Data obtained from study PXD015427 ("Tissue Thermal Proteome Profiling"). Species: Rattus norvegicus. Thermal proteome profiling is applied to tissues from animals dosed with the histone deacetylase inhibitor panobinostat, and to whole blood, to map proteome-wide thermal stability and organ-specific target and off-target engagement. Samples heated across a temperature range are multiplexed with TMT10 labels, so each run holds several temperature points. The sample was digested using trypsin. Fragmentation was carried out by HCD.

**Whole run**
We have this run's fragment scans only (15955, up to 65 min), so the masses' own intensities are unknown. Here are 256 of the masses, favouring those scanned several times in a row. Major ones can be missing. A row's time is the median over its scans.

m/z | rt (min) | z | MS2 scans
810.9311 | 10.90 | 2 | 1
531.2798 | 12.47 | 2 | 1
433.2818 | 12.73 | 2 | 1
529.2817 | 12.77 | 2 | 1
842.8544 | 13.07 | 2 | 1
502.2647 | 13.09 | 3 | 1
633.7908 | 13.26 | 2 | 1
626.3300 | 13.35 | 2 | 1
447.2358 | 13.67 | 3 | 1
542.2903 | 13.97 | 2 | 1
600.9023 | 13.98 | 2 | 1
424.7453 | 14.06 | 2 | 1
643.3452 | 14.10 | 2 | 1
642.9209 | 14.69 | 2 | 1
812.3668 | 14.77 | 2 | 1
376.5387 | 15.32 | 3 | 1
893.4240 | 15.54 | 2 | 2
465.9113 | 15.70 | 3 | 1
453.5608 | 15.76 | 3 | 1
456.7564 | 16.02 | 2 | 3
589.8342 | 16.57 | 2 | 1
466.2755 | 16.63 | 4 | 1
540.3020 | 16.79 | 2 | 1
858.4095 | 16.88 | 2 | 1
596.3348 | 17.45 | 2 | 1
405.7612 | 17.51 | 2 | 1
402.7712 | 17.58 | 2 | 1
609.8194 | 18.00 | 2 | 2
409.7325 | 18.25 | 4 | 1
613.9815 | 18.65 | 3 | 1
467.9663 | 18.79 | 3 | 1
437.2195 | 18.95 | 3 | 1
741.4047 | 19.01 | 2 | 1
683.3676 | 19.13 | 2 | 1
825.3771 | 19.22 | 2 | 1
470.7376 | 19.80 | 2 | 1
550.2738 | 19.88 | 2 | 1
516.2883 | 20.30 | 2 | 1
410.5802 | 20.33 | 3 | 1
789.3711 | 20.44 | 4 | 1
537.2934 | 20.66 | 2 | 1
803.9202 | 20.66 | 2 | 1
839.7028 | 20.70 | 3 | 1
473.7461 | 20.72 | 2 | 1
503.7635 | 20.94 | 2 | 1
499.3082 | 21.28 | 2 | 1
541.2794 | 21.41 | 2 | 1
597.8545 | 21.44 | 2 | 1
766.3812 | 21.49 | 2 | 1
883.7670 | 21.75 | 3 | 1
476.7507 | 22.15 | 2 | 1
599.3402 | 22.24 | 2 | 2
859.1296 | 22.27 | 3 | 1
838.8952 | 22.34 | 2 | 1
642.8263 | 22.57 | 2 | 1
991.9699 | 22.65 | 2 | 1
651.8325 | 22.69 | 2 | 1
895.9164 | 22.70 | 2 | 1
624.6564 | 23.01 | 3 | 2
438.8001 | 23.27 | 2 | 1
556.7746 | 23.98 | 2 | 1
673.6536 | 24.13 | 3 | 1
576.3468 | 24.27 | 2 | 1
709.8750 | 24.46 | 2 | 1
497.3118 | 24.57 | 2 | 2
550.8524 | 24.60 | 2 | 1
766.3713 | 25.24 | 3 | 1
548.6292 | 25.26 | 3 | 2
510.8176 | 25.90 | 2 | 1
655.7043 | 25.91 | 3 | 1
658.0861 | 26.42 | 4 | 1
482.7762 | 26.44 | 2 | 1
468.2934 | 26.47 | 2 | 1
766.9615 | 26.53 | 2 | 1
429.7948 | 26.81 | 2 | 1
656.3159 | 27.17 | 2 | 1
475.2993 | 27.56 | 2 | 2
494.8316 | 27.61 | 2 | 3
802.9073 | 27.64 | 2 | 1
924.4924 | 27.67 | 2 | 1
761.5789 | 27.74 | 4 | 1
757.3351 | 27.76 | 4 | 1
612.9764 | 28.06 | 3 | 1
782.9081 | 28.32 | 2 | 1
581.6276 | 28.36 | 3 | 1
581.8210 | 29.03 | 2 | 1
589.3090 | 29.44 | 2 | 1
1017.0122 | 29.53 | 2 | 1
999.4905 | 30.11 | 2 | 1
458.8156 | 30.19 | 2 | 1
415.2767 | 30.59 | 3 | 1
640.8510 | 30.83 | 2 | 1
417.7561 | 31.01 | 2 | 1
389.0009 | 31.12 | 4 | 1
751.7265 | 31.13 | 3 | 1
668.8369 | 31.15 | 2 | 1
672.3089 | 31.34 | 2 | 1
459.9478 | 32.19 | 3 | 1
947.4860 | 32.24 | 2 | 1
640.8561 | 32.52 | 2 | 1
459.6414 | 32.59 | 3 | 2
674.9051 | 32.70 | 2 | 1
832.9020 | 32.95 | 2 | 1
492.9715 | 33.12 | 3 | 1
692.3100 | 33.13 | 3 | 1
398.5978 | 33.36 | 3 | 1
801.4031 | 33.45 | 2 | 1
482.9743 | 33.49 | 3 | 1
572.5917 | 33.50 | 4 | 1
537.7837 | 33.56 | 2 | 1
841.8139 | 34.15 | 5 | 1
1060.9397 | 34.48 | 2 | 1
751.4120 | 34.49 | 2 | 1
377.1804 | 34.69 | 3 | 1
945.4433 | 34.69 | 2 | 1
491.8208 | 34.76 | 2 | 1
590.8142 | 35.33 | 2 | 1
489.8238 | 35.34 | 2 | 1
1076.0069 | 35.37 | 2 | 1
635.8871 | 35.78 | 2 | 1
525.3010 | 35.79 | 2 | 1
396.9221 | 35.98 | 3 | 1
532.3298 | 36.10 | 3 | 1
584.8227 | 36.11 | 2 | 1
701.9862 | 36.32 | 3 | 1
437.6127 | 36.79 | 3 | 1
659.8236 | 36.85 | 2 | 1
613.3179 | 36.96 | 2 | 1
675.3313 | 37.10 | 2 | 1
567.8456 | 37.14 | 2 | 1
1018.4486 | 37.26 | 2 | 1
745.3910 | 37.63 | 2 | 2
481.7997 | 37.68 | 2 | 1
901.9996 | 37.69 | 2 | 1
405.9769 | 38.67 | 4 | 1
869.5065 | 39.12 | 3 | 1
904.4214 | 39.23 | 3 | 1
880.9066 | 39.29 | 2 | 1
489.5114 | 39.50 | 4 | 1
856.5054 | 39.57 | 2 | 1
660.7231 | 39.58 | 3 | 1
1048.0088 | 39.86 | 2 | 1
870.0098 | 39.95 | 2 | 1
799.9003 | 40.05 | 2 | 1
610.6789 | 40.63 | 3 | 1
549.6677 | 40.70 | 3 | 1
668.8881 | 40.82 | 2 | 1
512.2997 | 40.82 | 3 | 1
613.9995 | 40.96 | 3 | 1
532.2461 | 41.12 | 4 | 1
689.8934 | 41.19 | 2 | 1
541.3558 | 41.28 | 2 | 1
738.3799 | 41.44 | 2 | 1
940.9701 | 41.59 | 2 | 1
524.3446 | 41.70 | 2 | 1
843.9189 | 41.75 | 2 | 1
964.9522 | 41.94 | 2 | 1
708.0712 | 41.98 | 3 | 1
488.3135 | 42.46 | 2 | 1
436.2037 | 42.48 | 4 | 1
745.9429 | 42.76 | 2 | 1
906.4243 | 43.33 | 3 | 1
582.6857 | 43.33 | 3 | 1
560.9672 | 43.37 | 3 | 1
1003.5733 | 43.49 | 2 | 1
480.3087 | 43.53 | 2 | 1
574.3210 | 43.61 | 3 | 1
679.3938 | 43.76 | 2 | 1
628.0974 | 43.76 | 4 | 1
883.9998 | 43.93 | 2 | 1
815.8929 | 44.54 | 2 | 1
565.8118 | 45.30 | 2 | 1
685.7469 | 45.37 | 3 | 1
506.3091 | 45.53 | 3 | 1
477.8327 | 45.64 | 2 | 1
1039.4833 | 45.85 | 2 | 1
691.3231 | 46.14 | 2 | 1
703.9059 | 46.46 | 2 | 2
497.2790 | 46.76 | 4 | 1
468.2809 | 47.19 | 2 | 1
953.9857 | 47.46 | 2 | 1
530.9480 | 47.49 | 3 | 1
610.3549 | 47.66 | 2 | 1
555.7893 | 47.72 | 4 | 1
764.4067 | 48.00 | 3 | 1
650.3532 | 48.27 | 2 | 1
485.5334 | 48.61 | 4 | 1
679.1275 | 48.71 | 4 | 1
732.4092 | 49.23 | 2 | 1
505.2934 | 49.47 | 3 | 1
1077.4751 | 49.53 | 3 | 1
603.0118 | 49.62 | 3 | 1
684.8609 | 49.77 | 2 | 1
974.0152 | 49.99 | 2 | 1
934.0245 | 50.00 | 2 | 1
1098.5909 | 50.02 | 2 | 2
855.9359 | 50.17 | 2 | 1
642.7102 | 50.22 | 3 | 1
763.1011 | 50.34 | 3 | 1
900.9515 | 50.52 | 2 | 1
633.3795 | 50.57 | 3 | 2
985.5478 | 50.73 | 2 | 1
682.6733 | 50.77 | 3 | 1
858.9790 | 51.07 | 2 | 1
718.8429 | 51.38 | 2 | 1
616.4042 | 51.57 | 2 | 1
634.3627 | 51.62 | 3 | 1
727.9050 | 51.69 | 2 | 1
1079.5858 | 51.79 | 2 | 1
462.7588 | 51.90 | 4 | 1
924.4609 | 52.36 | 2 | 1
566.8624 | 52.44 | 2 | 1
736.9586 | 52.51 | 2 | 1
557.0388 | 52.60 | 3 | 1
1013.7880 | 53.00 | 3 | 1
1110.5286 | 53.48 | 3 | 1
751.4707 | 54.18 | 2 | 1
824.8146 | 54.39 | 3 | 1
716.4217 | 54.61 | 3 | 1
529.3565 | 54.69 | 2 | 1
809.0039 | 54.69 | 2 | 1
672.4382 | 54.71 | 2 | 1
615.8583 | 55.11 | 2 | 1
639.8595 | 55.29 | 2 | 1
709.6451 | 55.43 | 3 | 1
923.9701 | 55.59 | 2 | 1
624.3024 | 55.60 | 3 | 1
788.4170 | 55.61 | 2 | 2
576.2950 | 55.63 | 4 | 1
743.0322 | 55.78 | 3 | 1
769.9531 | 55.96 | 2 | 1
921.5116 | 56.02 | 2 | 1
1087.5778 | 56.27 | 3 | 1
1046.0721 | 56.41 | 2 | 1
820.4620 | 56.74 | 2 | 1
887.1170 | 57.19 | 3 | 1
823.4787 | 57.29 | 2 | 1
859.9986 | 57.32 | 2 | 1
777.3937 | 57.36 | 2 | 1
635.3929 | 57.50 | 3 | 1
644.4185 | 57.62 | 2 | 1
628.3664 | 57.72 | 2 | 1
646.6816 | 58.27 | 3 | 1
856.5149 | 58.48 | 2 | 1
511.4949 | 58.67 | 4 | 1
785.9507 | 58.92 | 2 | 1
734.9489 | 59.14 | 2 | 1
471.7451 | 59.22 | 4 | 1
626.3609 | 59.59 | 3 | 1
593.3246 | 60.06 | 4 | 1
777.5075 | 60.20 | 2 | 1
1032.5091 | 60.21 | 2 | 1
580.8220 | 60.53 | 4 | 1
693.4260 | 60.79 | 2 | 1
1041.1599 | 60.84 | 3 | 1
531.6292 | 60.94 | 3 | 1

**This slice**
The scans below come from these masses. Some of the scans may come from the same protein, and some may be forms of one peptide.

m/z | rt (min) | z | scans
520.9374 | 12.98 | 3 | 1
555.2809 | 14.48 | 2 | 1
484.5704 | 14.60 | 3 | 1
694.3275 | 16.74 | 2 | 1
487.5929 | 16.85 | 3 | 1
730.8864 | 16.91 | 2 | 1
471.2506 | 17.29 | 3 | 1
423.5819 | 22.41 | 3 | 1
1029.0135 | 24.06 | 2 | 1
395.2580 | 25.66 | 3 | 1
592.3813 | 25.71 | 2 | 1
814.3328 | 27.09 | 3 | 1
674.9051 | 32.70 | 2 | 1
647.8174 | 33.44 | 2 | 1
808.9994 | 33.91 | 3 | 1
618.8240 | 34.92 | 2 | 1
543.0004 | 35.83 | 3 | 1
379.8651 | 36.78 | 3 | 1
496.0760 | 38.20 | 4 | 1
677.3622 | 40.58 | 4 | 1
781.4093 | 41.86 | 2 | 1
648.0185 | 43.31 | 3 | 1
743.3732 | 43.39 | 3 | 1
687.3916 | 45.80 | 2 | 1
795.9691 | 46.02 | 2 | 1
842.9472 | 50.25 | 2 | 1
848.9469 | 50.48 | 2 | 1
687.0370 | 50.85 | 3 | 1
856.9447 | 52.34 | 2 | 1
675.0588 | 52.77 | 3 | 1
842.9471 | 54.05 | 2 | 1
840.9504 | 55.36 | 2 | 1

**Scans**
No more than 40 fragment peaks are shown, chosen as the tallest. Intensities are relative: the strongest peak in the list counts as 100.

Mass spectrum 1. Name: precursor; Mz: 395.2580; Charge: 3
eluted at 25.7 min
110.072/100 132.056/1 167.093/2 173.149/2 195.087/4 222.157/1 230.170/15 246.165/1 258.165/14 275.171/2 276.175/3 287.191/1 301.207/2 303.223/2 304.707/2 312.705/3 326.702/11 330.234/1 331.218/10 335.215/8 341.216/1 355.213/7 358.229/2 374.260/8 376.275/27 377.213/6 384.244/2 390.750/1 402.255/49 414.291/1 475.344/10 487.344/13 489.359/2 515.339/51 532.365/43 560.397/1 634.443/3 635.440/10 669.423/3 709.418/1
Assigned peaks: y1 = 376.275, y2 = 475.344, y3 = 532.365, y4 = 669.423, y4++ = 335.215, b1 = 331.218, b2 = 402.255, b3 = 515.339, b4++ = 326.702, b5 = 709.418, b5++ = 355.213, b2-H2O = 384.244, a1 = 303.223, a2 = 374.260, a3 = 487.344, int. HG-CO = 167.093, int. HG = 195.087, imm(H) = 110.072, intact tag = 230.170
Proposed peptide: [TMT6plex]-TALHGVK[TMT6plex]
Confidence: 99%
Other contenders: none
From: Apoptotic chromatin condensation inducer in the nucleus (Acin1, E9PST5)

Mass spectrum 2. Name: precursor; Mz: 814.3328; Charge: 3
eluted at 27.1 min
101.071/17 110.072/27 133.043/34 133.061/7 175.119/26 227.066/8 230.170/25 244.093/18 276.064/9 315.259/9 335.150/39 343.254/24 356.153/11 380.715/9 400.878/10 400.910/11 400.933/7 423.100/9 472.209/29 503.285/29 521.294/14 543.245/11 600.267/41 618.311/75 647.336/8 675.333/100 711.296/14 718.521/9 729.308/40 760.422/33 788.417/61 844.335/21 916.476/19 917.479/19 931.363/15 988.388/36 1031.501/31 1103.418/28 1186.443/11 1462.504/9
Assigned peaks: y1 = 175.119, y2 = 335.150, y3 = 472.209, y4 = 543.245, y5 = 600.267, y6 = 729.308, y7 = 844.335, y8 = 931.363, y9 = 988.388, y10 = 1103.418, b1 = 343.254, b2 = 503.285, b3 = 618.311, b4 = 675.333, b5 = 788.417, b6 = 916.476, b7 = 1031.501, y6-H2O = 711.296, y6-H2O++ = 356.153, a1 = 315.259, a4 = 647.336, a5 = 760.422, int. QD = 244.093, int. C[Carbamidomethyl]N[Deamidated] = 276.064, int. DC[Carbamidomethyl]M[Oxidation] = 423.100, imm(Q) = 101.071, imm(H) = 110.072, imm(C(cam)) = 133.043, intact tag = 230.170, b6 13C = 917.479
Proposed peptide: [TMT6plex]-LC[Carbamidomethyl]N[Deamidated]GIQDC[Carbamidomethyl]M[Oxidation]DGSDEGAHC[Carbamidomethyl]R
Confidence: 99%
Other contenders: none
From: Prolow-density lipoprotein receptor-related protein 1 (Lrp1, G3V928)

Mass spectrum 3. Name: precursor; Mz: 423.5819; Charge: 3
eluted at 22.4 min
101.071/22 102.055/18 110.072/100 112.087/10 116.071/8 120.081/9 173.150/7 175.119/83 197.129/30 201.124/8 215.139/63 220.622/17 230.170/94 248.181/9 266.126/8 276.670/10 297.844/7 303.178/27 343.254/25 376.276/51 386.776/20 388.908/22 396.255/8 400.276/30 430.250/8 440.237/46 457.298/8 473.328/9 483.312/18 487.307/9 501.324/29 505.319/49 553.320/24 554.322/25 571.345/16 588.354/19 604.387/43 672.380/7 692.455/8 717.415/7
Assigned peaks: y1 = 175.119, y2 = 303.178, y3 = 440.237, y3++ = 220.622, y4 = 553.320, b1 = 343.254, b2 = 400.276, b3 = 501.324, b4 = 588.354, b3-H2O = 483.312, a3 = 473.328, int. HQ = 266.126, imm(Q) = 101.071, imm(H) = 110.072, imm(R-NH3) = 112.087, intact tag = 230.170
Proposed peptide: [TMT6plex]-LGTSQLHQR
Confidence: 95%
Other contenders: none
From: Coiled-coil domain-containing protein 93 (Ccdc93, Q5BJT7)

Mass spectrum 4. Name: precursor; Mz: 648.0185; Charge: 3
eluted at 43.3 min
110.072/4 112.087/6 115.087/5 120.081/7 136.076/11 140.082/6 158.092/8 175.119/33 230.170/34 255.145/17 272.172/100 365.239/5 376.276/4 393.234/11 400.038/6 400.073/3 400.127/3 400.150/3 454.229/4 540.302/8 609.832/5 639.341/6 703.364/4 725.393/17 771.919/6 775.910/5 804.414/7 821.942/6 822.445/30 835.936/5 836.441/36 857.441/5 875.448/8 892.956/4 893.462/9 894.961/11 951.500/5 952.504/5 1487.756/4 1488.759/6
Assigned peaks: y1 = 175.119, y2 = 272.172, y7 = 725.393, b1 = 393.234, b2 = 540.302, b3 = 703.364, b4 = 804.414, b5 = 875.448, b13++ = 835.936, y1-NH3 = 158.092, y2-NH3 = 255.145, y9-NH3 = 951.500, b5-H2O = 857.441, a1 = 365.239, int. PGLGE = 454.229, imm(R-NH3) = 112.087, imm(F) = 120.081, imm(Y) = 136.076, intact tag = 230.170, y9-NH3 13C = 952.504
Proposed peptide: [TMT6plex]-YFYTAVSRPGLGEPR
Confidence: 99%
Other contenders: none
From: RT1 class I histocompatibility antigen, AA alpha chain (P16391)

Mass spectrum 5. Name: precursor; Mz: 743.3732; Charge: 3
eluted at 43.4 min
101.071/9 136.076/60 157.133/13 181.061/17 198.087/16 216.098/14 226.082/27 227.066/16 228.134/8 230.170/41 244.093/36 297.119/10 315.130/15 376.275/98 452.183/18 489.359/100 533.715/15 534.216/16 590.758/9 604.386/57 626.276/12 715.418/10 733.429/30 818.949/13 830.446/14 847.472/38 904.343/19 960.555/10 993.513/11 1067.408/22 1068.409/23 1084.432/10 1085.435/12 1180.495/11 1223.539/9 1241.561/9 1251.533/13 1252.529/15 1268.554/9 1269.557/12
Assigned peaks: y1 = 376.275, y2 = 489.359, y3 = 604.386, y4 = 733.429, y5 = 847.472, y6 = 960.555, b2 = 244.093, b3 = 315.130, b9 = 1084.432, b11 = 1268.554, y4-H2O = 715.418, y5-NH3 = 830.446, b2-H2O = 226.082, b2-NH3 = 227.066, b3-H2O = 297.119, b8-NH3 = 904.343, b8-H2O++ = 452.183, b9-NH3 = 1067.408, b9-H2O++ = 533.715, b10-NH3 = 1180.495, b11-NH3 = 1251.533, a1 = 101.071, a2 = 216.098, int. LN = 228.134, imm(Y) = 136.076, intact tag = 230.170, b9-H2O++ 13C = 534.216, b9-NH3 13C = 1068.409, b9 13C = 1085.435, b11-NH3 13C = 1252.529, b11 13C = 1269.557
Proposed peptide: QDAYDGRDYIALNEDLK[TMT6plex]
Confidence: 99%
Other contenders: none
From: RT1 class I histocompatibility antigen, AA alpha chain (P16391)

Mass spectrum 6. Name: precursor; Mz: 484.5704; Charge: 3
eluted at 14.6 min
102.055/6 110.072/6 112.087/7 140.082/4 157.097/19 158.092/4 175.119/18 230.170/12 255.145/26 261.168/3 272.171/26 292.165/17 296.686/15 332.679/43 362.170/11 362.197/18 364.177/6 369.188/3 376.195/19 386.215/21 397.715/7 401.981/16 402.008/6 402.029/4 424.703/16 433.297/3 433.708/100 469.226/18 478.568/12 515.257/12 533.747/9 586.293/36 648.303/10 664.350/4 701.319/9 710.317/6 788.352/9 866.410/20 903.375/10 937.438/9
Assigned peaks: y1 = 175.119, y2 = 272.171, y3 = 386.215, y4 = 515.257, y5 = 586.293, y6 = 701.319, y7 = 788.352, y8 = 903.375, b3 = 664.350, b3++ = 332.679, b4++ = 376.195, b5 = 866.410, b5++ = 433.708, b6 = 937.438, b6++ = 469.226, b7++ = 533.747, y1-NH3 = 158.092, y2-NH3 = 255.145, y3-NH3 = 369.188, b5-H2O++ = 424.703, parent-H2O+++ = 478.568, imm(E) = 102.055, imm(R-NH3) = 112.087, intact tag = 230.170
Proposed peptide: [TMT6plex]-RYDSDAENPR
Confidence: 90%
Other contenders: none
From: a variant or close relative of RT1 class I histocompatibility antigen, AA alpha chain (P16391)

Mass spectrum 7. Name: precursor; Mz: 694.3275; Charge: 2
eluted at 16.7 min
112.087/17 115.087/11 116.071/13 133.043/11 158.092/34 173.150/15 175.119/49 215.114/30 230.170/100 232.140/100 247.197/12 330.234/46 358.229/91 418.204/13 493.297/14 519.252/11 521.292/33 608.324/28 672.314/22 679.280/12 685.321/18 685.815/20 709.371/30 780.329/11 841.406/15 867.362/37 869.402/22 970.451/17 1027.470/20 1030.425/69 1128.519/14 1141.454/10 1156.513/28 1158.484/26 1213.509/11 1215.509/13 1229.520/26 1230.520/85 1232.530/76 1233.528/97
Assigned peaks: y1 = 175.119, y2 = 232.140, y4 = 418.204, y5 = 519.252, y6 = 679.280, y7 = 780.329, y8 = 867.362, y9 = 1030.425, b1 = 358.229, b2 = 521.292, b3 = 608.324, b4 = 709.371, b5 = 869.402, b6 = 970.451, b7 = 1027.470, b8 = 1156.513, y1-NH3 = 158.092, y2-NH3 = 215.114, a1 = 330.234, a2 = 493.297, a5 = 841.406, a8 = 1128.519, parent-H2O++ = 685.321, parent-NH3++ = 685.815, imm(R-NH3) = 112.087, imm(C(cam)) = 133.043, intact tag = 230.170
Proposed peptide: [TMT6plex]-QYSTC[Carbamidomethyl]TGEGR
Confidence: 99%
Other contenders: none
From: Matrix metalloproteinase-9 (Mmp9, D3ZYK8)

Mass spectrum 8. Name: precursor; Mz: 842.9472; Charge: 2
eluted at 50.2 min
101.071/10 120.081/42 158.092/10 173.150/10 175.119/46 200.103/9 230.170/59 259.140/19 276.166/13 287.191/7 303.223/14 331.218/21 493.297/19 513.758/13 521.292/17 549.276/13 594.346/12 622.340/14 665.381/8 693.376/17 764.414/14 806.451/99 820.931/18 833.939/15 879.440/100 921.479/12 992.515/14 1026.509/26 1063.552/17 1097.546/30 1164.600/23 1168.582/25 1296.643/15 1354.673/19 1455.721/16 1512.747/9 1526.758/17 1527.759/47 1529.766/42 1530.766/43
Assigned peaks: y1 = 175.119, y2 = 276.166, y7 = 806.451, y8 = 921.479, y9 = 992.515, y10 = 1063.552, y11 = 1164.600, y12 = 1354.673, b1 = 331.218, b2 = 521.292, b3 = 622.340, b4 = 693.376, b5 = 764.414, b6 = 879.440, b7 = 1026.509, b8 = 1097.546, b9 = 1168.582, b10 = 1296.643, y1-NH3 = 158.092, y2-NH3 = 259.140, a1 = 303.223, a2 = 493.297, a3 = 594.346, a4 = 665.381, parent-H2O++ = 833.939, int. AQ = 200.103, imm(Q) = 101.071, imm(F) = 120.081, intact tag = 230.170
Proposed peptide: [TMT6plex]-TW[Trp->Kynurenin]TAADFAAQITR
Confidence: 90%
Other contenders: none
From: RT1 class I histocompatibility antigen, AA alpha chain (P16391)

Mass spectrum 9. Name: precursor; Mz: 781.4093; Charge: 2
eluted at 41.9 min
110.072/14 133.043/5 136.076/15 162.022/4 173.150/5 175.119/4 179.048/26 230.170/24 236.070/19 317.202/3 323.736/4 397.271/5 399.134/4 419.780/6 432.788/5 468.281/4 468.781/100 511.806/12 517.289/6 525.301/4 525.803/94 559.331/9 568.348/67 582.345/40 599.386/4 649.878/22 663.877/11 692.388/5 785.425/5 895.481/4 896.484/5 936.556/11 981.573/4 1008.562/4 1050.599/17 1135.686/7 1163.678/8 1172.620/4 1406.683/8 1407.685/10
Assigned peaks: y1 = 179.048, y2 = 236.070, y3 = 399.134, b1 = 317.202, b4 = 936.556, b4++ = 468.781, b5 = 1050.599, b5++ = 525.803, b6 = 1163.678, b6++ = 582.345, b7++ = 663.877, b8++ = 692.388, b5-NH3++ = 517.289, a6 = 1135.686, imm(C(cam)) = 133.043, imm(Y) = 136.076, intact tag = 230.170
Proposed peptide: [TMT6plex]-SK[TMT6plex]FDNLYGC[Carbamidomethyl]
Confidence: 99%
Other contenders: none
From: Adenosylhomocysteinase (Ahcy, P10760)

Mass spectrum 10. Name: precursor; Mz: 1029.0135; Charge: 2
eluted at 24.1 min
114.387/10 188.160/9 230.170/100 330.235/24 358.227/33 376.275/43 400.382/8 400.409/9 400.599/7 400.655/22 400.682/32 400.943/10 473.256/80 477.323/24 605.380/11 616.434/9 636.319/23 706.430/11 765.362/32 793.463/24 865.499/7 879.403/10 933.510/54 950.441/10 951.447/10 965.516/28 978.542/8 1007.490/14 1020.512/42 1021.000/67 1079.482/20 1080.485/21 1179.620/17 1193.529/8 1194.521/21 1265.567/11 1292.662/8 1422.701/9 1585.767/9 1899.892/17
Assigned peaks: y1 = 376.275, y2 = 477.323, y3 = 605.380, y4 = 706.430, y5 = 793.463, y7 = 978.542, y10 = 1292.662, b1 = 358.227, b2 = 473.256, b3 = 636.319, b4 = 765.362, b5 = 879.403, b6 = 950.441, b7 = 1079.482, b8 = 1193.529, a1 = 330.235, intact tag = 230.170, b6 13C = 951.447, b7 13C = 1080.485
Proposed peptide: [TMT6plex]-QDYENAENASTQTK[TMT6plex]
Confidence: 99%
Other contenders: none
From: G kinase-anchoring protein 1 (Gkap1, Q5XIG5)

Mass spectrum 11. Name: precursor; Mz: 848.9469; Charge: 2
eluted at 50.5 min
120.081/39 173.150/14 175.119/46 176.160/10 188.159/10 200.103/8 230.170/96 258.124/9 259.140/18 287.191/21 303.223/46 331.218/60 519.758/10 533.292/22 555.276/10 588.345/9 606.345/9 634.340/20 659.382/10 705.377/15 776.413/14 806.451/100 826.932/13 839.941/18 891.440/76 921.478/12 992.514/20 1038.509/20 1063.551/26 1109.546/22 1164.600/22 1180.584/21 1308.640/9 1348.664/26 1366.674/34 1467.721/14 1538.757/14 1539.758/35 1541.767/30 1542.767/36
Relative to scan 8, the neutral mass is about 12.00 Da heavier. The peaks in common include scan 8's b1, y1, y7, y8, y9, y10 and y11. Moved by the same mass: scan 8's b2 to 533.292, b3 to 634.340, b4 to 705.377, b5 to 776.413, b6 to 891.440.
Assigned peaks: y1 = 175.119, y5 = 588.345, y6 = 659.382, y7 = 806.451, y8 = 921.478, y9 = 992.514, y10 = 1063.551, y11 = 1164.600, y12 = 1366.674, b1 = 331.218, b2 = 533.292, b3 = 634.340, b4 = 705.377, b5 = 776.413, b6 = 891.440, b7 = 1038.509, b8 = 1109.546, b9 = 1180.584, b10 = 1308.640, y2-NH3 = 259.140, y12-H2O = 1348.664, a1 = 303.223, a3 = 606.345, parent-H2O++ = 839.941, int. AQ = 200.103, imm(F) = 120.081, intact tag = 230.170
Proposed peptide: [TMT6plex]-TW[Oxidation]TAADFAAQITR
Confidence: 90%
Other contenders: none
From: RT1 class I histocompatibility antigen, AA alpha chain (P16391)

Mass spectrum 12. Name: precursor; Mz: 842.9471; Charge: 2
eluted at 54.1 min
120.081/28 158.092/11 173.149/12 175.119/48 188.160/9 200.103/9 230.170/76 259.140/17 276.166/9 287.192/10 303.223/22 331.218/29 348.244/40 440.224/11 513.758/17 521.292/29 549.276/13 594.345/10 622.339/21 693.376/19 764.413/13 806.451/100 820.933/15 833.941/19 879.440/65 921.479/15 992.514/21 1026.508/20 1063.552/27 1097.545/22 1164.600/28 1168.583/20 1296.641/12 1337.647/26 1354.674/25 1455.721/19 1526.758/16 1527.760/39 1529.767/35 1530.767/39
The same precursor as scan 8, but 4 min later. Shared peaks include scan 8's y1, y2, y7, y8, y9, y10, y11 and y12.
Assigned peaks: y1 = 175.119, y2 = 276.166, y7 = 806.451, y8 = 921.479, y9 = 992.514, y10 = 1063.552, y11 = 1164.600, y12 = 1354.674, b1 = 331.218, b2 = 521.292, b3 = 622.339, b4 = 693.376, b5 = 764.413, b6 = 879.440, b7 = 1026.508, b8 = 1097.545, b9 = 1168.583, b10 = 1296.641, y1-NH3 = 158.092, y2-NH3 = 259.140, y12-NH3 = 1337.647, a1 = 303.223, a3 = 594.345, parent-H2O++ = 833.941, int. AQ = 200.103, imm(F) = 120.081, intact tag = 230.170
Proposed peptide: [TMT6plex]-TW[Trp->Kynurenin]TAADFAAQITR
Confidence: 90%
Other contenders: none
From: RT1 class I histocompatibility antigen, AA alpha chain (P16391)

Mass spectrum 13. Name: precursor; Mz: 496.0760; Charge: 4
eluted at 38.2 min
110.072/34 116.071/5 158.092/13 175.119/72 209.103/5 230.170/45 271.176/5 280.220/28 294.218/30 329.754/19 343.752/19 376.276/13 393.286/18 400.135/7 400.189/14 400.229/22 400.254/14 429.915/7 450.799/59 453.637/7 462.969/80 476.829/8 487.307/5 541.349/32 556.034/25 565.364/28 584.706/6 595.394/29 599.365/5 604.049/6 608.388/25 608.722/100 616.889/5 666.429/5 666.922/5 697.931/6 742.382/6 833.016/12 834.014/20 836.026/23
Assigned peaks: y1 = 175.119, y5 = 595.394, y6++ = 476.829, y7++ = 541.349, y10++ = 697.931, b1++ = 294.218, b2++ = 343.752, b3++ = 393.286, b4++ = 450.799, b6+++ = 462.969, b9+++ = 565.364, y1-NH3 = 158.092, y2-NH3 = 271.176, int. EK[TMT6plex] = 487.307, intact tag = 230.170
Proposed peptide: [TMT6plex]-K[TMT6plex]VVDEK[TMT6plex]PPIIR
Confidence: 99%
Other contenders: none
From: Apoptotic chromatin condensation inducer in the nucleus (Acin1, E9PST5)

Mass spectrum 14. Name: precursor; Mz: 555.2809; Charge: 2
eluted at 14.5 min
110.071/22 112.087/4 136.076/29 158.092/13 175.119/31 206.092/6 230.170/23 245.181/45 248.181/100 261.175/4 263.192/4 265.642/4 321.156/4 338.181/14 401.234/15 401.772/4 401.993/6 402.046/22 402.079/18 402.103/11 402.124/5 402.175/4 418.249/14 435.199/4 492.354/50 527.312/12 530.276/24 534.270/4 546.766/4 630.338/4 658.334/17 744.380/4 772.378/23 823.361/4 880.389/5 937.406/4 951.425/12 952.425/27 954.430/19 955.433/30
Assigned peaks: y1 = 175.119, y2 = 338.181, y6 = 823.361, b2 = 401.234, b3 = 530.276, b4 = 658.334, b5 = 772.378, y1-NH3 = 158.092, y2-NH3 = 321.156, y3-NH3 = 435.199, a4 = 630.338, a5 = 744.380, parent-NH3++ = 546.766, imm(R-NH3) = 112.087, imm(Y) = 136.076, intact tag = 230.170
Proposed peptide: [TMT6plex]-GNEQNYR
Confidence: 99%
Other contenders: none
From: a variant or close relative of RT1 class I histocompatibility antigen, AA alpha chain (P16391)

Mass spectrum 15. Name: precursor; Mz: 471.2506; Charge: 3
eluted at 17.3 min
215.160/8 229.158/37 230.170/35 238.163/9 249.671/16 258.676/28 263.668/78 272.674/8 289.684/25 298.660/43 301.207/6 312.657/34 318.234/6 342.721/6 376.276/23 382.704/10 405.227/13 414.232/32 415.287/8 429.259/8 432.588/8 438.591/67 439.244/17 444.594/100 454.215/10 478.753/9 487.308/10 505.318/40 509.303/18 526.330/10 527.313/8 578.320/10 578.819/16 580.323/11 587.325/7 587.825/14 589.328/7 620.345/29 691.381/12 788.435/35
Assigned peaks: y1 = 376.276, y2 = 505.318, y3 = 620.345, y4 = 691.381, y5 = 788.435, b1 = 301.207, b2++ = 229.158, b3++ = 312.657, b6++ = 454.215, y2-H2O = 487.308, b3-H3PO4 = 526.330, b3-H3PO4++ = 263.668, b6-H3PO4++ = 405.227, parent-H3PO4+++ = 438.591, intact tag = 230.170
Proposed peptide: [TMT6plex]-ARS[Phospho]PADEK[TMT6plex]
Confidence: 99%
Other contenders: none
From: Serine/threonine-protein kinase PRP4 homolog (Prp4k, Q5RKH1)

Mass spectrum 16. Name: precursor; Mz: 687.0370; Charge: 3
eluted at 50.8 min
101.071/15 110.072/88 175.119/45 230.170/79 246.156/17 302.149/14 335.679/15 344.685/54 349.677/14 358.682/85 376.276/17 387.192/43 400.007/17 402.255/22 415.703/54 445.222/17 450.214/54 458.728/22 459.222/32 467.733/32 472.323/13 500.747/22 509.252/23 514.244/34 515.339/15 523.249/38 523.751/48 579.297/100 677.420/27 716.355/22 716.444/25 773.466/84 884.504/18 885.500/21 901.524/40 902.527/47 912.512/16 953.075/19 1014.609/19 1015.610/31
Assigned peaks: y1 = 175.119, y2 = 246.156, y4 = 472.323, y6 = 716.444, y7 = 773.466, y8 = 901.524, y9 = 1014.609, b3 = 579.297, b4 = 716.355, b4++ = 358.682, b5++ = 387.192, b6++ = 415.703, b7++ = 459.222, b8++ = 523.249, y8-NH3 = 884.504, b4-H2O++ = 349.677, b7-H2O++ = 450.214, b8-H2O++ = 514.244, int. GPF = 302.149, imm(Q) = 101.071, imm(H) = 110.072, intact tag = 230.170, b8++ 13C = 523.751
Proposed peptide: [TMT6plex]-FSN[Deamidated]HGGSQLQGPFLIAR
Confidence: 95%
Other contenders: none
From: Matrix metalloproteinase-9 (Mmp9, D3ZYK8)

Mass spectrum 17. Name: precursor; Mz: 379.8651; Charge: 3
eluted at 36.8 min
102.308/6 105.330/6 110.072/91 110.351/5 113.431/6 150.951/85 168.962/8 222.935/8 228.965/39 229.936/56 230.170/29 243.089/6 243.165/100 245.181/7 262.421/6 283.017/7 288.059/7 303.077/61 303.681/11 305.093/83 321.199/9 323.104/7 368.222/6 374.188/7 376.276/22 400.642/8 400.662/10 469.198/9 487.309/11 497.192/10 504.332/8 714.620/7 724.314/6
Assigned peaks: nothing assigned
Proposed peptide: unidentified

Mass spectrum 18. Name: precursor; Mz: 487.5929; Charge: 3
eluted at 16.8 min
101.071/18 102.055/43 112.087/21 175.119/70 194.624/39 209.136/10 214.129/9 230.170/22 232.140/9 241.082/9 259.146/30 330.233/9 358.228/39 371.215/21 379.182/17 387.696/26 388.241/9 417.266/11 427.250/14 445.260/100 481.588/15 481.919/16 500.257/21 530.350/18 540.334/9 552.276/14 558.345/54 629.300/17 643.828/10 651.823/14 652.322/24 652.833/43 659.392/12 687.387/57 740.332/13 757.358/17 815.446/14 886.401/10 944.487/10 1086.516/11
Assigned peaks: y1 = 175.119, y3 = 388.241, y3++ = 194.624, y4++ = 259.146, y6++ = 387.696, y9++ = 552.276, b1 = 358.228, b2 = 445.260, b3 = 558.345, b4 = 687.387, b5 = 815.446, b6 = 944.487, b9++ = 643.828, y3-NH3 = 371.215, y4-NH3 = 500.257, y5-NH3 = 629.300, y6-NH3 = 757.358, y6-NH3++ = 379.182, y7-NH3 = 886.401, y9-NH3 = 1086.516, b2-H2O = 427.250, b3-H2O = 540.334, a1 = 330.233, a2 = 417.266, a3 = 530.350, a4 = 659.392, parent-H2O+++ = 481.588, parent-NH3+++ = 481.919, int. GR = 214.129, imm(Q) = 101.071, imm(E) = 102.055, imm(R-NH3) = 112.087, intact tag = 230.170
Proposed peptide: [TMT6plex]-QSLEQEEGRR
Confidence: 99%
Other contenders: none
From: Apoptotic chromatin condensation inducer in the nucleus (Acin1, E9PST5)

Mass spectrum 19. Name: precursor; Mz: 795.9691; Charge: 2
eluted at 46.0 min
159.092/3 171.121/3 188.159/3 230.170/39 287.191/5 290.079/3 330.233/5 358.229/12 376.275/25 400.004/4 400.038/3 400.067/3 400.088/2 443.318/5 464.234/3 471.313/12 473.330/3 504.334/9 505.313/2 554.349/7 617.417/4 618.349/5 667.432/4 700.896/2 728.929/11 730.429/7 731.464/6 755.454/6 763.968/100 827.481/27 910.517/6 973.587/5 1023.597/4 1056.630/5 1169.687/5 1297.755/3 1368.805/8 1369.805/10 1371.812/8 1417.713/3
Assigned peaks: y1 = 376.275, y2 = 504.334, y3 = 617.417, y4 = 731.464, y6 = 973.587, b1 = 287.191, b2 = 358.229, b3 = 471.313, b4 = 618.349, y7-CH4SO = 1056.630, b4-CH4SO = 554.349, b5-CH4SO = 667.432, b7-CH4SO = 910.517, b8-CH4SO = 1023.597, a2 = 330.233, a3 = 443.318, parent-CH4SO++ = 763.968, intact tag = 230.170
Proposed peptide: [TMT6plex]-GALM[Oxidation]LENLQK[TMT6plex]
Confidence: 99%
Other contenders: none
From: Apoptotic chromatin condensation inducer in the nucleus (Acin1, E9PST5)

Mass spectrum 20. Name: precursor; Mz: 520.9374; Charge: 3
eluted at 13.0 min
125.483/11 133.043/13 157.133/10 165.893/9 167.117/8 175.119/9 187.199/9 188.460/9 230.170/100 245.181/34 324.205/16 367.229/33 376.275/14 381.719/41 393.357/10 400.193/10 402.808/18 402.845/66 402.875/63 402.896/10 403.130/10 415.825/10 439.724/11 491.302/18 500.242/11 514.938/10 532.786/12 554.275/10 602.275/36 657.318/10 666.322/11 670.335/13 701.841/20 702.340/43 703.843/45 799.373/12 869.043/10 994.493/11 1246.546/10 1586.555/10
Assigned peaks: y1 = 376.275, y2 = 491.302, y3++ = 324.205, y4++ = 381.719, y7++ = 554.275, b1 = 367.229, b4 = 670.335, b5 = 799.373, b5++ = 400.193, parent-H2O+++ = 514.938, intact tag = 230.170
Proposed peptide: [TMT6plex]-HSSEEDRDK[TMT6plex]
Confidence: 99%
Other contenders: none
From: Serine/threonine-protein kinase PRP4 homolog (Prp4k, Q5RKH1)

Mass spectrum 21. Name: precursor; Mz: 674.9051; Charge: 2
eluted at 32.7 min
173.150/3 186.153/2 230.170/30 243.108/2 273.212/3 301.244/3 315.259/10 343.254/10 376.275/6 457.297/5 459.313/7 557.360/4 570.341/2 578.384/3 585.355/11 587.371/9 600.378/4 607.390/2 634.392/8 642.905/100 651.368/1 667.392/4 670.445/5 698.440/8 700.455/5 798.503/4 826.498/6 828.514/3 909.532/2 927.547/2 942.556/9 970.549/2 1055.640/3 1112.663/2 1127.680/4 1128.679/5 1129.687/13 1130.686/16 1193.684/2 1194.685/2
Assigned peaks: y1 = 376.275, y3 = 651.368, b1 = 343.254, b2 = 457.297, b3 = 585.355, b4 = 698.440, b5 = 826.498, y2-CH4SO = 459.313, y3-CH4SO = 587.371, y4-CH4SO = 700.455, y5-CH4SO = 828.514, y6-CH4SO = 942.556, b6-CH4SO = 909.532, a1 = 315.259, a3 = 557.360, a4 = 670.445, a5 = 798.503, parent-CH4SO++ = 642.905, intact tag = 230.170
Proposed peptide: [TMT6plex]-INQIQM[Oxidation]K[TMT6plex]
Confidence: 99%
Other contenders: none
From: Cullin-4A (Cul4a, B2RYJ3)

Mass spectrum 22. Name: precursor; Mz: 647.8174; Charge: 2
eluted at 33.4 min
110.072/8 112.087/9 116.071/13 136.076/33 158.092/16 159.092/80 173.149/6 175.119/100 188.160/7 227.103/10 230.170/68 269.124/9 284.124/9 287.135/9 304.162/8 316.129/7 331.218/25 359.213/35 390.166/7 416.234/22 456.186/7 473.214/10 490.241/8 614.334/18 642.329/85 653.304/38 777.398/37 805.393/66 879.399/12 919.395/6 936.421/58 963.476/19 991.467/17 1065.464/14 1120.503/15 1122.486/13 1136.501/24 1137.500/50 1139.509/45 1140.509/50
Assigned peaks: y1 = 175.119, y2 = 304.162, y3 = 490.241, y4 = 653.304, y6 = 879.399, y7 = 936.421, b1 = 359.213, b2 = 416.234, b4 = 642.329, b5 = 805.393, b6 = 991.467, y1-NH3 = 158.092, y2-NH3 = 287.135, y3-NH3 = 473.214, y7-NH3 = 919.395, a1 = 331.218, a4 = 614.334, a5 = 777.398, a6 = 963.476, int. PE = 227.103, int. GPE = 284.124, int. WE = 316.129, int. PEY = 390.166, imm(R-NH3) = 112.087, imm(Y) = 136.076, imm(W) = 159.092, intact tag = 230.170
Proposed peptide: [TMT6plex]-EGPEYWER
Confidence: 99%
Other contenders: none
From: a variant or close relative of RT1 class I histocompatibility antigen, AA alpha chain (P16391)

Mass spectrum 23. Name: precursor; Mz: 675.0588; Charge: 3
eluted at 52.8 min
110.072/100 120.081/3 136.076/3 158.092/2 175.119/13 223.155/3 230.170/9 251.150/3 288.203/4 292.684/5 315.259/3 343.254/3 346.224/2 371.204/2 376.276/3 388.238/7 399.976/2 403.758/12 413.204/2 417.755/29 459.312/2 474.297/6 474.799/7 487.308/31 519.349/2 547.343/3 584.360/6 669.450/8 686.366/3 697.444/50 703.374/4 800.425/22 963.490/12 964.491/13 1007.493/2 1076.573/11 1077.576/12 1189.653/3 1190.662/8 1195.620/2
Assigned peaks: y1 = 175.119, y6 = 703.374, y7 = 800.425, y8 = 963.490, y9 = 1076.573, y10 = 1189.653, b2 = 388.238, b3 = 487.308, b4 = 584.360, b5 = 697.444, b6++ = 417.755, b7++ = 474.297, y1-NH3 = 158.092, y3-NH3 = 371.204, a3 = 459.312, a5 = 669.450, int. LH-CO = 223.155, int. LH = 251.150, int. PSVE = 413.204, imm(H) = 110.072, imm(Y) = 136.076, intact tag = 230.170, y8 13C = 964.491, y9 13C = 1077.576
Proposed peptide: [TMT6plex]-SAVPLHLIYPSVENVR
Confidence: 99%
Other contenders: none
From: Tyrosyl-DNA phosphodiesterase 1 (Tdp1, Q4G056)

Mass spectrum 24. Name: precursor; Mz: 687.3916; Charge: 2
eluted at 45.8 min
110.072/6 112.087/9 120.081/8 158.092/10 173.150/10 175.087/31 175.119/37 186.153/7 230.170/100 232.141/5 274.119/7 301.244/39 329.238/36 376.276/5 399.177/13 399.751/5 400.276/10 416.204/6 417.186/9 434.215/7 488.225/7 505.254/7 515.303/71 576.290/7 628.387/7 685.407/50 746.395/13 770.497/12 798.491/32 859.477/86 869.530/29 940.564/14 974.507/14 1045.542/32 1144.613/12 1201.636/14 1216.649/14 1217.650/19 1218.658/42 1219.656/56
Assigned peaks: y1 = 175.119, y2 = 232.141, y3 = 434.215, y4 = 505.254, y5 = 576.290, y7 = 746.395, y8 = 859.477, y9 = 974.507, y10 = 1045.542, b1 = 329.238, b2 = 400.276, b3 = 515.303, b4 = 628.387, b5 = 685.407, b6 = 798.491, b7 = 869.530, b8 = 940.564, y1-NH3 = 158.092, y3-H2O = 416.204, y3-NH3 = 417.186, y4-NH3 = 488.225, a1 = 301.244, a6 = 770.497, int. AW[Oxidation] = 274.119, imm(R-NH3) = 112.087, intact tag = 230.170
Proposed peptide: [TMT6plex]-VADIGLAAW[Oxidation]GR
Confidence: 90%
Other contenders: none
From: Adenosylhomocysteinase (Ahcy, P10760)

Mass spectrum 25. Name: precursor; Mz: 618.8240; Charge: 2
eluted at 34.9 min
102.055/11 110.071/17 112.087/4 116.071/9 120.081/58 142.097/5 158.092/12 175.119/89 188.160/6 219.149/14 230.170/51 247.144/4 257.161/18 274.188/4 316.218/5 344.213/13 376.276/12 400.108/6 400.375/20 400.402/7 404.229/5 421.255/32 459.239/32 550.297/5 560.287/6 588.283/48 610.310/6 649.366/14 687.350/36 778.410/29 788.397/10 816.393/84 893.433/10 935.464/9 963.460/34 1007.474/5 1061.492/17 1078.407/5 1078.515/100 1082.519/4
Assigned peaks: y1 = 175.119, y2 = 274.188, y3 = 421.255, y4 = 550.297, y5 = 649.366, y6 = 778.410, y7 = 893.433, b1 = 344.213, b2 = 459.239, b3 = 588.283, b4 = 687.350, b5 = 816.393, b6 = 963.460, y1-NH3 = 158.092, y2-NH3 = 257.161, y3-NH3 = 404.229, a1 = 316.218, a3 = 560.287, a5 = 788.397, a6 = 935.464, parent-NH3++ = 610.310, int. FV-CO = 219.149, int. FV = 247.144, imm(E) = 102.055, imm(R-NH3) = 112.087, imm(F) = 120.081, intact tag = 230.170
Proposed peptide: [TMT6plex]-NDEVEFVR
Confidence: 99%
Other contenders: none
From: Uricase (Uox, P09118)

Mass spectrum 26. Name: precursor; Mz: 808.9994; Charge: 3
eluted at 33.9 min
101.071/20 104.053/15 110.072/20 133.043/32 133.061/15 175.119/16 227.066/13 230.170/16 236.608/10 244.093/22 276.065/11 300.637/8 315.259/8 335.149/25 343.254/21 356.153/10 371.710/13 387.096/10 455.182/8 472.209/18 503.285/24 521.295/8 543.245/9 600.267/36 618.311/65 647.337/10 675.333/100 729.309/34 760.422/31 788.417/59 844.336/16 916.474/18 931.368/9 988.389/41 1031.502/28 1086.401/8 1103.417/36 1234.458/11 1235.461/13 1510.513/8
Against scan 2, this peptide measures about 16.00 Da lighter. Recurring here: scan 2's y3, y4, y5, y6, y7, y8, y9 and y10.
Assigned peaks: y1 = 175.119, y2 = 335.149, y3 = 472.209, y3++ = 236.608, y4 = 543.245, y5 = 600.267, y5++ = 300.637, y6 = 729.309, y7 = 844.336, y8 = 931.368, y9 = 988.389, y10 = 1103.417, y11 = 1234.458, b1 = 343.254, b2 = 503.285, b3 = 618.311, b4 = 675.333, b5 = 788.417, b6 = 916.474, b7 = 1031.502, y3-NH3 = 455.182, y6-H2O++ = 356.153, a1 = 315.259, a4 = 647.337, a5 = 760.422, int. QD = 244.093, int. C[Carbamidomethyl]N[Deamidated] = 276.065, imm(Q) = 101.071, imm(M) = 104.053, imm(H) = 110.072, imm(C(cam)) = 133.043, intact tag = 230.170, y11 13C = 1235.461
Proposed peptide: [TMT6plex]-LC[Carbamidomethyl]N[Deamidated]GIQDC[Carbamidomethyl]MDGSDEGAHC[Carbamidomethyl]R
Confidence: 99%
Other contenders: none
From: Prolow-density lipoprotein receptor-related protein 1 (Lrp1, G3V928)

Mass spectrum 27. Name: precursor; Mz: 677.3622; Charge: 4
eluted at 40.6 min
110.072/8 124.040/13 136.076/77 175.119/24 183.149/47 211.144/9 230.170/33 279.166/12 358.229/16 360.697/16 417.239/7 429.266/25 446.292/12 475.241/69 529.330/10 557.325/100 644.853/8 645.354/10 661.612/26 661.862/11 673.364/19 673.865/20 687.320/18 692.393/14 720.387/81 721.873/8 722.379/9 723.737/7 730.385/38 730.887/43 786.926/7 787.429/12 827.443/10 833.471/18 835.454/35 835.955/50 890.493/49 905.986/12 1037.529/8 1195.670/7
Assigned peaks: y1 = 175.119, y3 = 475.241, y5 = 687.320, y8++ = 644.853, y9++ = 673.364, y10++ = 730.385, y11++ = 786.926, y12++ = 835.454, b1 = 358.229, b2 = 429.266, b3 = 557.325, b4 = 720.387, b5 = 833.471, b6 = 890.493, b7 = 1037.529, y10-NH3++ = 721.873, a3 = 529.330, a4 = 692.393, int. PI-CO = 183.149, int. PI = 211.144, imm(H) = 110.072, imm(Y) = 136.076, intact tag = 230.170, y8++ 13C = 645.354, y9++ 13C = 673.865, y10-NH3++ 13C = 722.379, y10++ 13C = 730.887, y11++ 13C = 787.429, y12++ 13C = 835.955
Proposed peptide: [TMT6plex]-QAQYLGM[Oxidation]PINGPFK[TMT6plex]PDHYR
Confidence: 99%
Other contenders: none
From: Adenosylhomocysteinase (Ahcy, P10760)

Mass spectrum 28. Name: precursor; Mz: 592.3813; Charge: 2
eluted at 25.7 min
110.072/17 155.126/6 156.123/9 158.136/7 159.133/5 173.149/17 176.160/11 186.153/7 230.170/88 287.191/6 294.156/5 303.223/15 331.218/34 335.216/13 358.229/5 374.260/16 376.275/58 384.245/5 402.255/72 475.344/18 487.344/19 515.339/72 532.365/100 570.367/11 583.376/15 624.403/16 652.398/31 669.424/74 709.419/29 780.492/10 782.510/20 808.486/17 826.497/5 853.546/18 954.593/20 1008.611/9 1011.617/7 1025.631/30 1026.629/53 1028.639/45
The same neutral mass as scan 1, in a different charge state and at about the same time. Shared peaks include that scan's b2, b3, b5, y1, y2, y3, y4 and y4++.
Assigned peaks: y1 = 376.275, y2 = 475.344, y3 = 532.365, y4 = 669.424, y4++ = 335.216, y5 = 782.510, y6 = 853.546, b1 = 331.218, b2 = 402.255, b3 = 515.339, b4 = 652.398, b5 = 709.419, b6 = 808.486, b2-H2O = 384.245, a1 = 303.223, a2 = 374.260, a3 = 487.344, a4 = 624.403, a6 = 780.492, parent-H2O++ = 583.376, int. HGV = 294.156, imm(H) = 110.072, intact tag = 230.170
Proposed peptide: [TMT6plex]-TALHGVK[TMT6plex]
Confidence: 99%
Other contenders: none
From: Apoptotic chromatin condensation inducer in the nucleus (Acin1, E9PST5)

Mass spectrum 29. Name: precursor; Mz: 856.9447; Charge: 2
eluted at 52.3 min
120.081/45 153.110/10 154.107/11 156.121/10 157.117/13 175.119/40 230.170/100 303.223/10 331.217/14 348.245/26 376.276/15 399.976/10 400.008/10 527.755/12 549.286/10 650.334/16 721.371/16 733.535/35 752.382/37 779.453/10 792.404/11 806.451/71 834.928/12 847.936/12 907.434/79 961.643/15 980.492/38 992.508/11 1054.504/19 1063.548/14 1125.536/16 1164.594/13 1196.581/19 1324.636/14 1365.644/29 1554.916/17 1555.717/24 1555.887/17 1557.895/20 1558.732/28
Against scan 11, this peptide measures about 16.00 Da heavier. The peaks in common include that scan's b1, y1, y7, y9, y10 and y11. Moved by the same mass: scan 11's b2 to 549.286, b3 to 650.334, b4 to 721.371, b5 to 792.404, b6 to 907.434.
Assigned peaks: y1 = 175.119, y7 = 806.451, y9 = 992.508, y10 = 1063.548, y11 = 1164.594, b1 = 331.217, b2 = 549.286, b3 = 650.334, b4 = 721.371, b5 = 792.404, b6 = 907.434, b7 = 1054.504, b8 = 1125.536, b9 = 1196.581, b10 = 1324.636, y12-NH3 = 1365.644, a1 = 303.223, parent-H2O++ = 847.936, imm(F) = 120.081, intact tag = 230.170
Proposed peptide: [TMT6plex]-TW[Dioxidation]TAADFAAQITR
Confidence: 90%
Other contenders: none
From: RT1 class I histocompatibility antigen, AA alpha chain (P16391)

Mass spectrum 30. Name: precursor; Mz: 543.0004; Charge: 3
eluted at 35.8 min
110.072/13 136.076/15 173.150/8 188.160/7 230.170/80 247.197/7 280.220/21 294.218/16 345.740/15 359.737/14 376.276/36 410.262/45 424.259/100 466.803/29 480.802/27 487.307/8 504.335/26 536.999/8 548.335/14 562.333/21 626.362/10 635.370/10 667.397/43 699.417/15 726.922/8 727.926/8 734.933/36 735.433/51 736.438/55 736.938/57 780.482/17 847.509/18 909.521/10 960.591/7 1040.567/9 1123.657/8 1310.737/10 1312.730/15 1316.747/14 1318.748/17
Assigned peaks: y1 = 376.276, y2 = 504.335, y3 = 667.397, y4 = 780.482, y5 = 909.521, y6 = 1040.567, b1++ = 294.218, b2++ = 359.737, b3 = 847.509, b3++ = 424.259, b4 = 960.591, b4++ = 480.802, b5 = 1123.657, b5++ = 562.333, b6++ = 626.362, y2-NH3 = 487.307, parent-H2O+++ = 536.999, imm(Y) = 136.076, intact tag = 230.170
Proposed peptide: [TMT6plex]-K[TMT6plex]MEIYQK[TMT6plex]
Confidence: 99%
Other contenders: none
From: CDK-activating kinase assembly factor MAT1 (Mnat1, A6HC54)

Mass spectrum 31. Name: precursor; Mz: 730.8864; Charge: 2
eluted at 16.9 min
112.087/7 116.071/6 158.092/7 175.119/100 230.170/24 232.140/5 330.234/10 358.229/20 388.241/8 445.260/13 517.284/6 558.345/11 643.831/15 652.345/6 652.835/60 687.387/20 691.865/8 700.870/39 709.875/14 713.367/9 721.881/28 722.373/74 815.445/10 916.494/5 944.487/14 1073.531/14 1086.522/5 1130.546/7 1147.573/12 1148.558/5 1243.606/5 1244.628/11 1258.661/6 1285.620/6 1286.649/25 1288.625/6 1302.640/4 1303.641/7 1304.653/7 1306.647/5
Same neutral mass as scan 18, at another charge and at about the same time. The peaks in common include that scan's b2, b3, b4, b5, b6, b9++, y1 and y3.
Assigned peaks: y1 = 175.119, y3 = 388.241, y4 = 517.284, b1 = 358.229, b2 = 445.260, b3 = 558.345, b4 = 687.387, b5 = 815.445, b6 = 944.487, b7 = 1073.531, b8 = 1130.546, b9 = 1286.649, b9++ = 643.831, y1-NH3 = 158.092, y9-NH3 = 1086.522, a1 = 330.234, a6 = 916.494, a9 = 1258.661, parent-H2O++ = 721.881, parent-NH3++ = 722.373, imm(R-NH3) = 112.087, intact tag = 230.170
Proposed peptide: [TMT6plex]-QSLEQEEGRR
Confidence: 99%
Other contenders: none
From: Apoptotic chromatin condensation inducer in the nucleus (Acin1, E9PST5)

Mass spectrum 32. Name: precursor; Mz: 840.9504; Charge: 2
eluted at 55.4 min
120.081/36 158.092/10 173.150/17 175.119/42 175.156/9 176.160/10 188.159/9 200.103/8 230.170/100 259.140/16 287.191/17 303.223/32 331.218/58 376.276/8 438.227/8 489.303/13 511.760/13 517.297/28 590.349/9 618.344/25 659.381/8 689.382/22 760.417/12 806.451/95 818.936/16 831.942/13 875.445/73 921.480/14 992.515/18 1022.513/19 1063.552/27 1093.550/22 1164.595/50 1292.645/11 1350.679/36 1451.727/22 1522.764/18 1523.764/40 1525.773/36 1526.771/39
Relative to scan 12, this peptide measures about 3.99 Da lighter. Shared peaks include that scan's b1, y1, y7, y8, y9 and y10. Shifted by that mass: scan 12's b2 to 517.297, b3 to 618.344, b4 to 689.382, b5 to 760.417, b6 to 875.445.
Assigned peaks: y1 = 175.119, y6 = 659.381, y7 = 806.451, y8 = 921.480, y9 = 992.515, y10 = 1063.552, y12 = 1350.679, b1 = 331.218, b2 = 517.297, b3 = 618.344, b4 = 689.382, b5 = 760.417, b6 = 875.445, b7 = 1022.513, b8 = 1093.550, b9 = 1164.595, b10 = 1292.645, y1-NH3 = 158.092, y2-NH3 = 259.140, a1 = 303.223, a2 = 489.303, a3 = 590.349, parent-H2O++ = 831.942, int. AQ = 200.103, imm(F) = 120.081, intact tag = 230.170
Proposed peptide: [TMT6plex]-TWTAADFAAQITR
Confidence: 99%
Other contenders: none
From: RT1 class I histocompatibility antigen, AA alpha chain (P16391)

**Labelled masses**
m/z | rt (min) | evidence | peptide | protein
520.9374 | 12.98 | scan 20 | [TMT6plex]-HSSEEDRDK[TMT6plex] | Prp4k
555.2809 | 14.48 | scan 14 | [TMT6plex]-GNEQNYR | a variant or close relative of RT1 class I histocompatibility antigen, AA alpha chain (P16391)
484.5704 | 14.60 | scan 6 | [TMT6plex]-RYDSDAENPR | a variant or close relative of RT1 class I histocompatibility antigen, AA alpha chain (P16391)
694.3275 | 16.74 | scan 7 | [TMT6plex]-QYSTC[Carbamidomethyl]TGEGR | Mmp9
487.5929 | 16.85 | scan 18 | [TMT6plex]-QSLEQEEGRR | Acin1
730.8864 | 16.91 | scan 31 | [TMT6plex]-QSLEQEEGRR | Acin1
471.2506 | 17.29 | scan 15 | [TMT6plex]-ARS[Phospho]PADEK[TMT6plex] | Prp4k
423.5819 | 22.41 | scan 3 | [TMT6plex]-LGTSQLHQR | Ccdc93
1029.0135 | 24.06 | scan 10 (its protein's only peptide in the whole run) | [TMT6plex]-QDYENAENASTQTK[TMT6plex] | Gkap1 (rests on one peptide)
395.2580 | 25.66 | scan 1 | [TMT6plex]-TALHGVK[TMT6plex] | Acin1
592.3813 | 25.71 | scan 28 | [TMT6plex]-TALHGVK[TMT6plex] | Acin1
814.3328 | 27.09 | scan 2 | [TMT6plex]-LC[Carbamidomethyl]N[Deamidated]GIQDC[Carbamidomethyl]M[Oxidation]DGSDEGAHC[Carbamidomethyl]R | Lrp1
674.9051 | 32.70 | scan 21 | [TMT6plex]-INQIQM[Oxidation]K[TMT6plex] | Cul4a
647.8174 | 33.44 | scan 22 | [TMT6plex]-EGPEYWER | a variant or close relative of RT1 class I histocompatibility antigen, AA alpha chain (P16391)
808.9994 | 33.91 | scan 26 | [TMT6plex]-LC[Carbamidomethyl]N[Deamidated]GIQDC[Carbamidomethyl]MDGSDEGAHC[Carbamidomethyl]R | Lrp1
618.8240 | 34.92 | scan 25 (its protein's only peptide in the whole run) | [TMT6plex]-NDEVEFVR | Uox (rests on one peptide)
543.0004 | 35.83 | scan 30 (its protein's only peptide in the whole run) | [TMT6plex]-K[TMT6plex]MEIYQK[TMT6plex] | Mnat1 (rests on one peptide)
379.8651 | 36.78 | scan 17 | not assigned | -
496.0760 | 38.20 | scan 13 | [TMT6plex]-K[TMT6plex]VVDEK[TMT6plex]PPIIR | Acin1
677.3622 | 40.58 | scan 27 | [TMT6plex]-QAQYLGM[Oxidation]PINGPFK[TMT6plex]PDHYR | Ahcy
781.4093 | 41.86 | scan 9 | [TMT6plex]-SK[TMT6plex]FDNLYGC[Carbamidomethyl] | Ahcy
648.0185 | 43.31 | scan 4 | [TMT6plex]-YFYTAVSRPGLGEPR | RT1 class I histocompatibility antigen, AA alpha chain (P16391)
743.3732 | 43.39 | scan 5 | QDAYDGRDYIALNEDLK[TMT6plex] | RT1 class I histocompatibility antigen, AA alpha chain (P16391)
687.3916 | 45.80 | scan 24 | [TMT6plex]-VADIGLAAW[Oxidation]GR | Ahcy
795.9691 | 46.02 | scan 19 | [TMT6plex]-GALM[Oxidation]LENLQK[TMT6plex] | Acin1
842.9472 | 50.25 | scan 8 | [TMT6plex]-TW[Trp->Kynurenin]TAADFAAQITR | RT1 class I histocompatibility antigen, AA alpha chain (P16391)
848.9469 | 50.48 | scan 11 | [TMT6plex]-TW[Oxidation]TAADFAAQITR | RT1 class I histocompatibility antigen, AA alpha chain (P16391)
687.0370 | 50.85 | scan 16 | [TMT6plex]-FSN[Deamidated]HGGSQLQGPFLIAR | Mmp9
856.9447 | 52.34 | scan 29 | [TMT6plex]-TW[Dioxidation]TAADFAAQITR | RT1 class I histocompatibility antigen, AA alpha chain (P16391)
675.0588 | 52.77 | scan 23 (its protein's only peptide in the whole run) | [TMT6plex]-SAVPLHLIYPSVENVR | Tdp1 (rests on one peptide)
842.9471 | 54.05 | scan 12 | [TMT6plex]-TW[Trp->Kynurenin]TAADFAAQITR | RT1 class I histocompatibility antigen, AA alpha chain (P16391)
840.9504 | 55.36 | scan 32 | [TMT6plex]-TWTAADFAAQITR | RT1 class I histocompatibility antigen, AA alpha chain (P16391)

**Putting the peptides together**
- Scans 1, 13, 18, 19, 28 and 31: 4 peptides of Apoptotic chromatin condensation inducer in the nucleus (Acin1, E9PST5). These scans cover residues 104-113, 319-329, 551-560 and 1067-1073 of its 1339 residues.
- Scans 4, 5, 6, 8, 11, 12, 14, 22, 29 and 32: 6 peptides of RT1 class I histocompatibility antigen, AA alpha chain (P16391) or of its close relatives.
- Scans 7 and 16: 2 peptides of Matrix metalloproteinase-9 (Mmp9, D3ZYK8). These scans cover residues 374-383 and 561-577 of its 724 residues.
- Scans 9, 24 and 27: 3 peptides of Adenosylhomocysteinase (Ahcy, P10760). These scans cover residues 9-19, 187-195 and 413-431 of its 432 residues.
- Scans 15 and 20: 2 peptides of Serine/threonine-protein kinase PRP4 homolog (Prp4k, Q5RKH1). These scans cover residues 60-68 and 256-263 of its 1007 residues.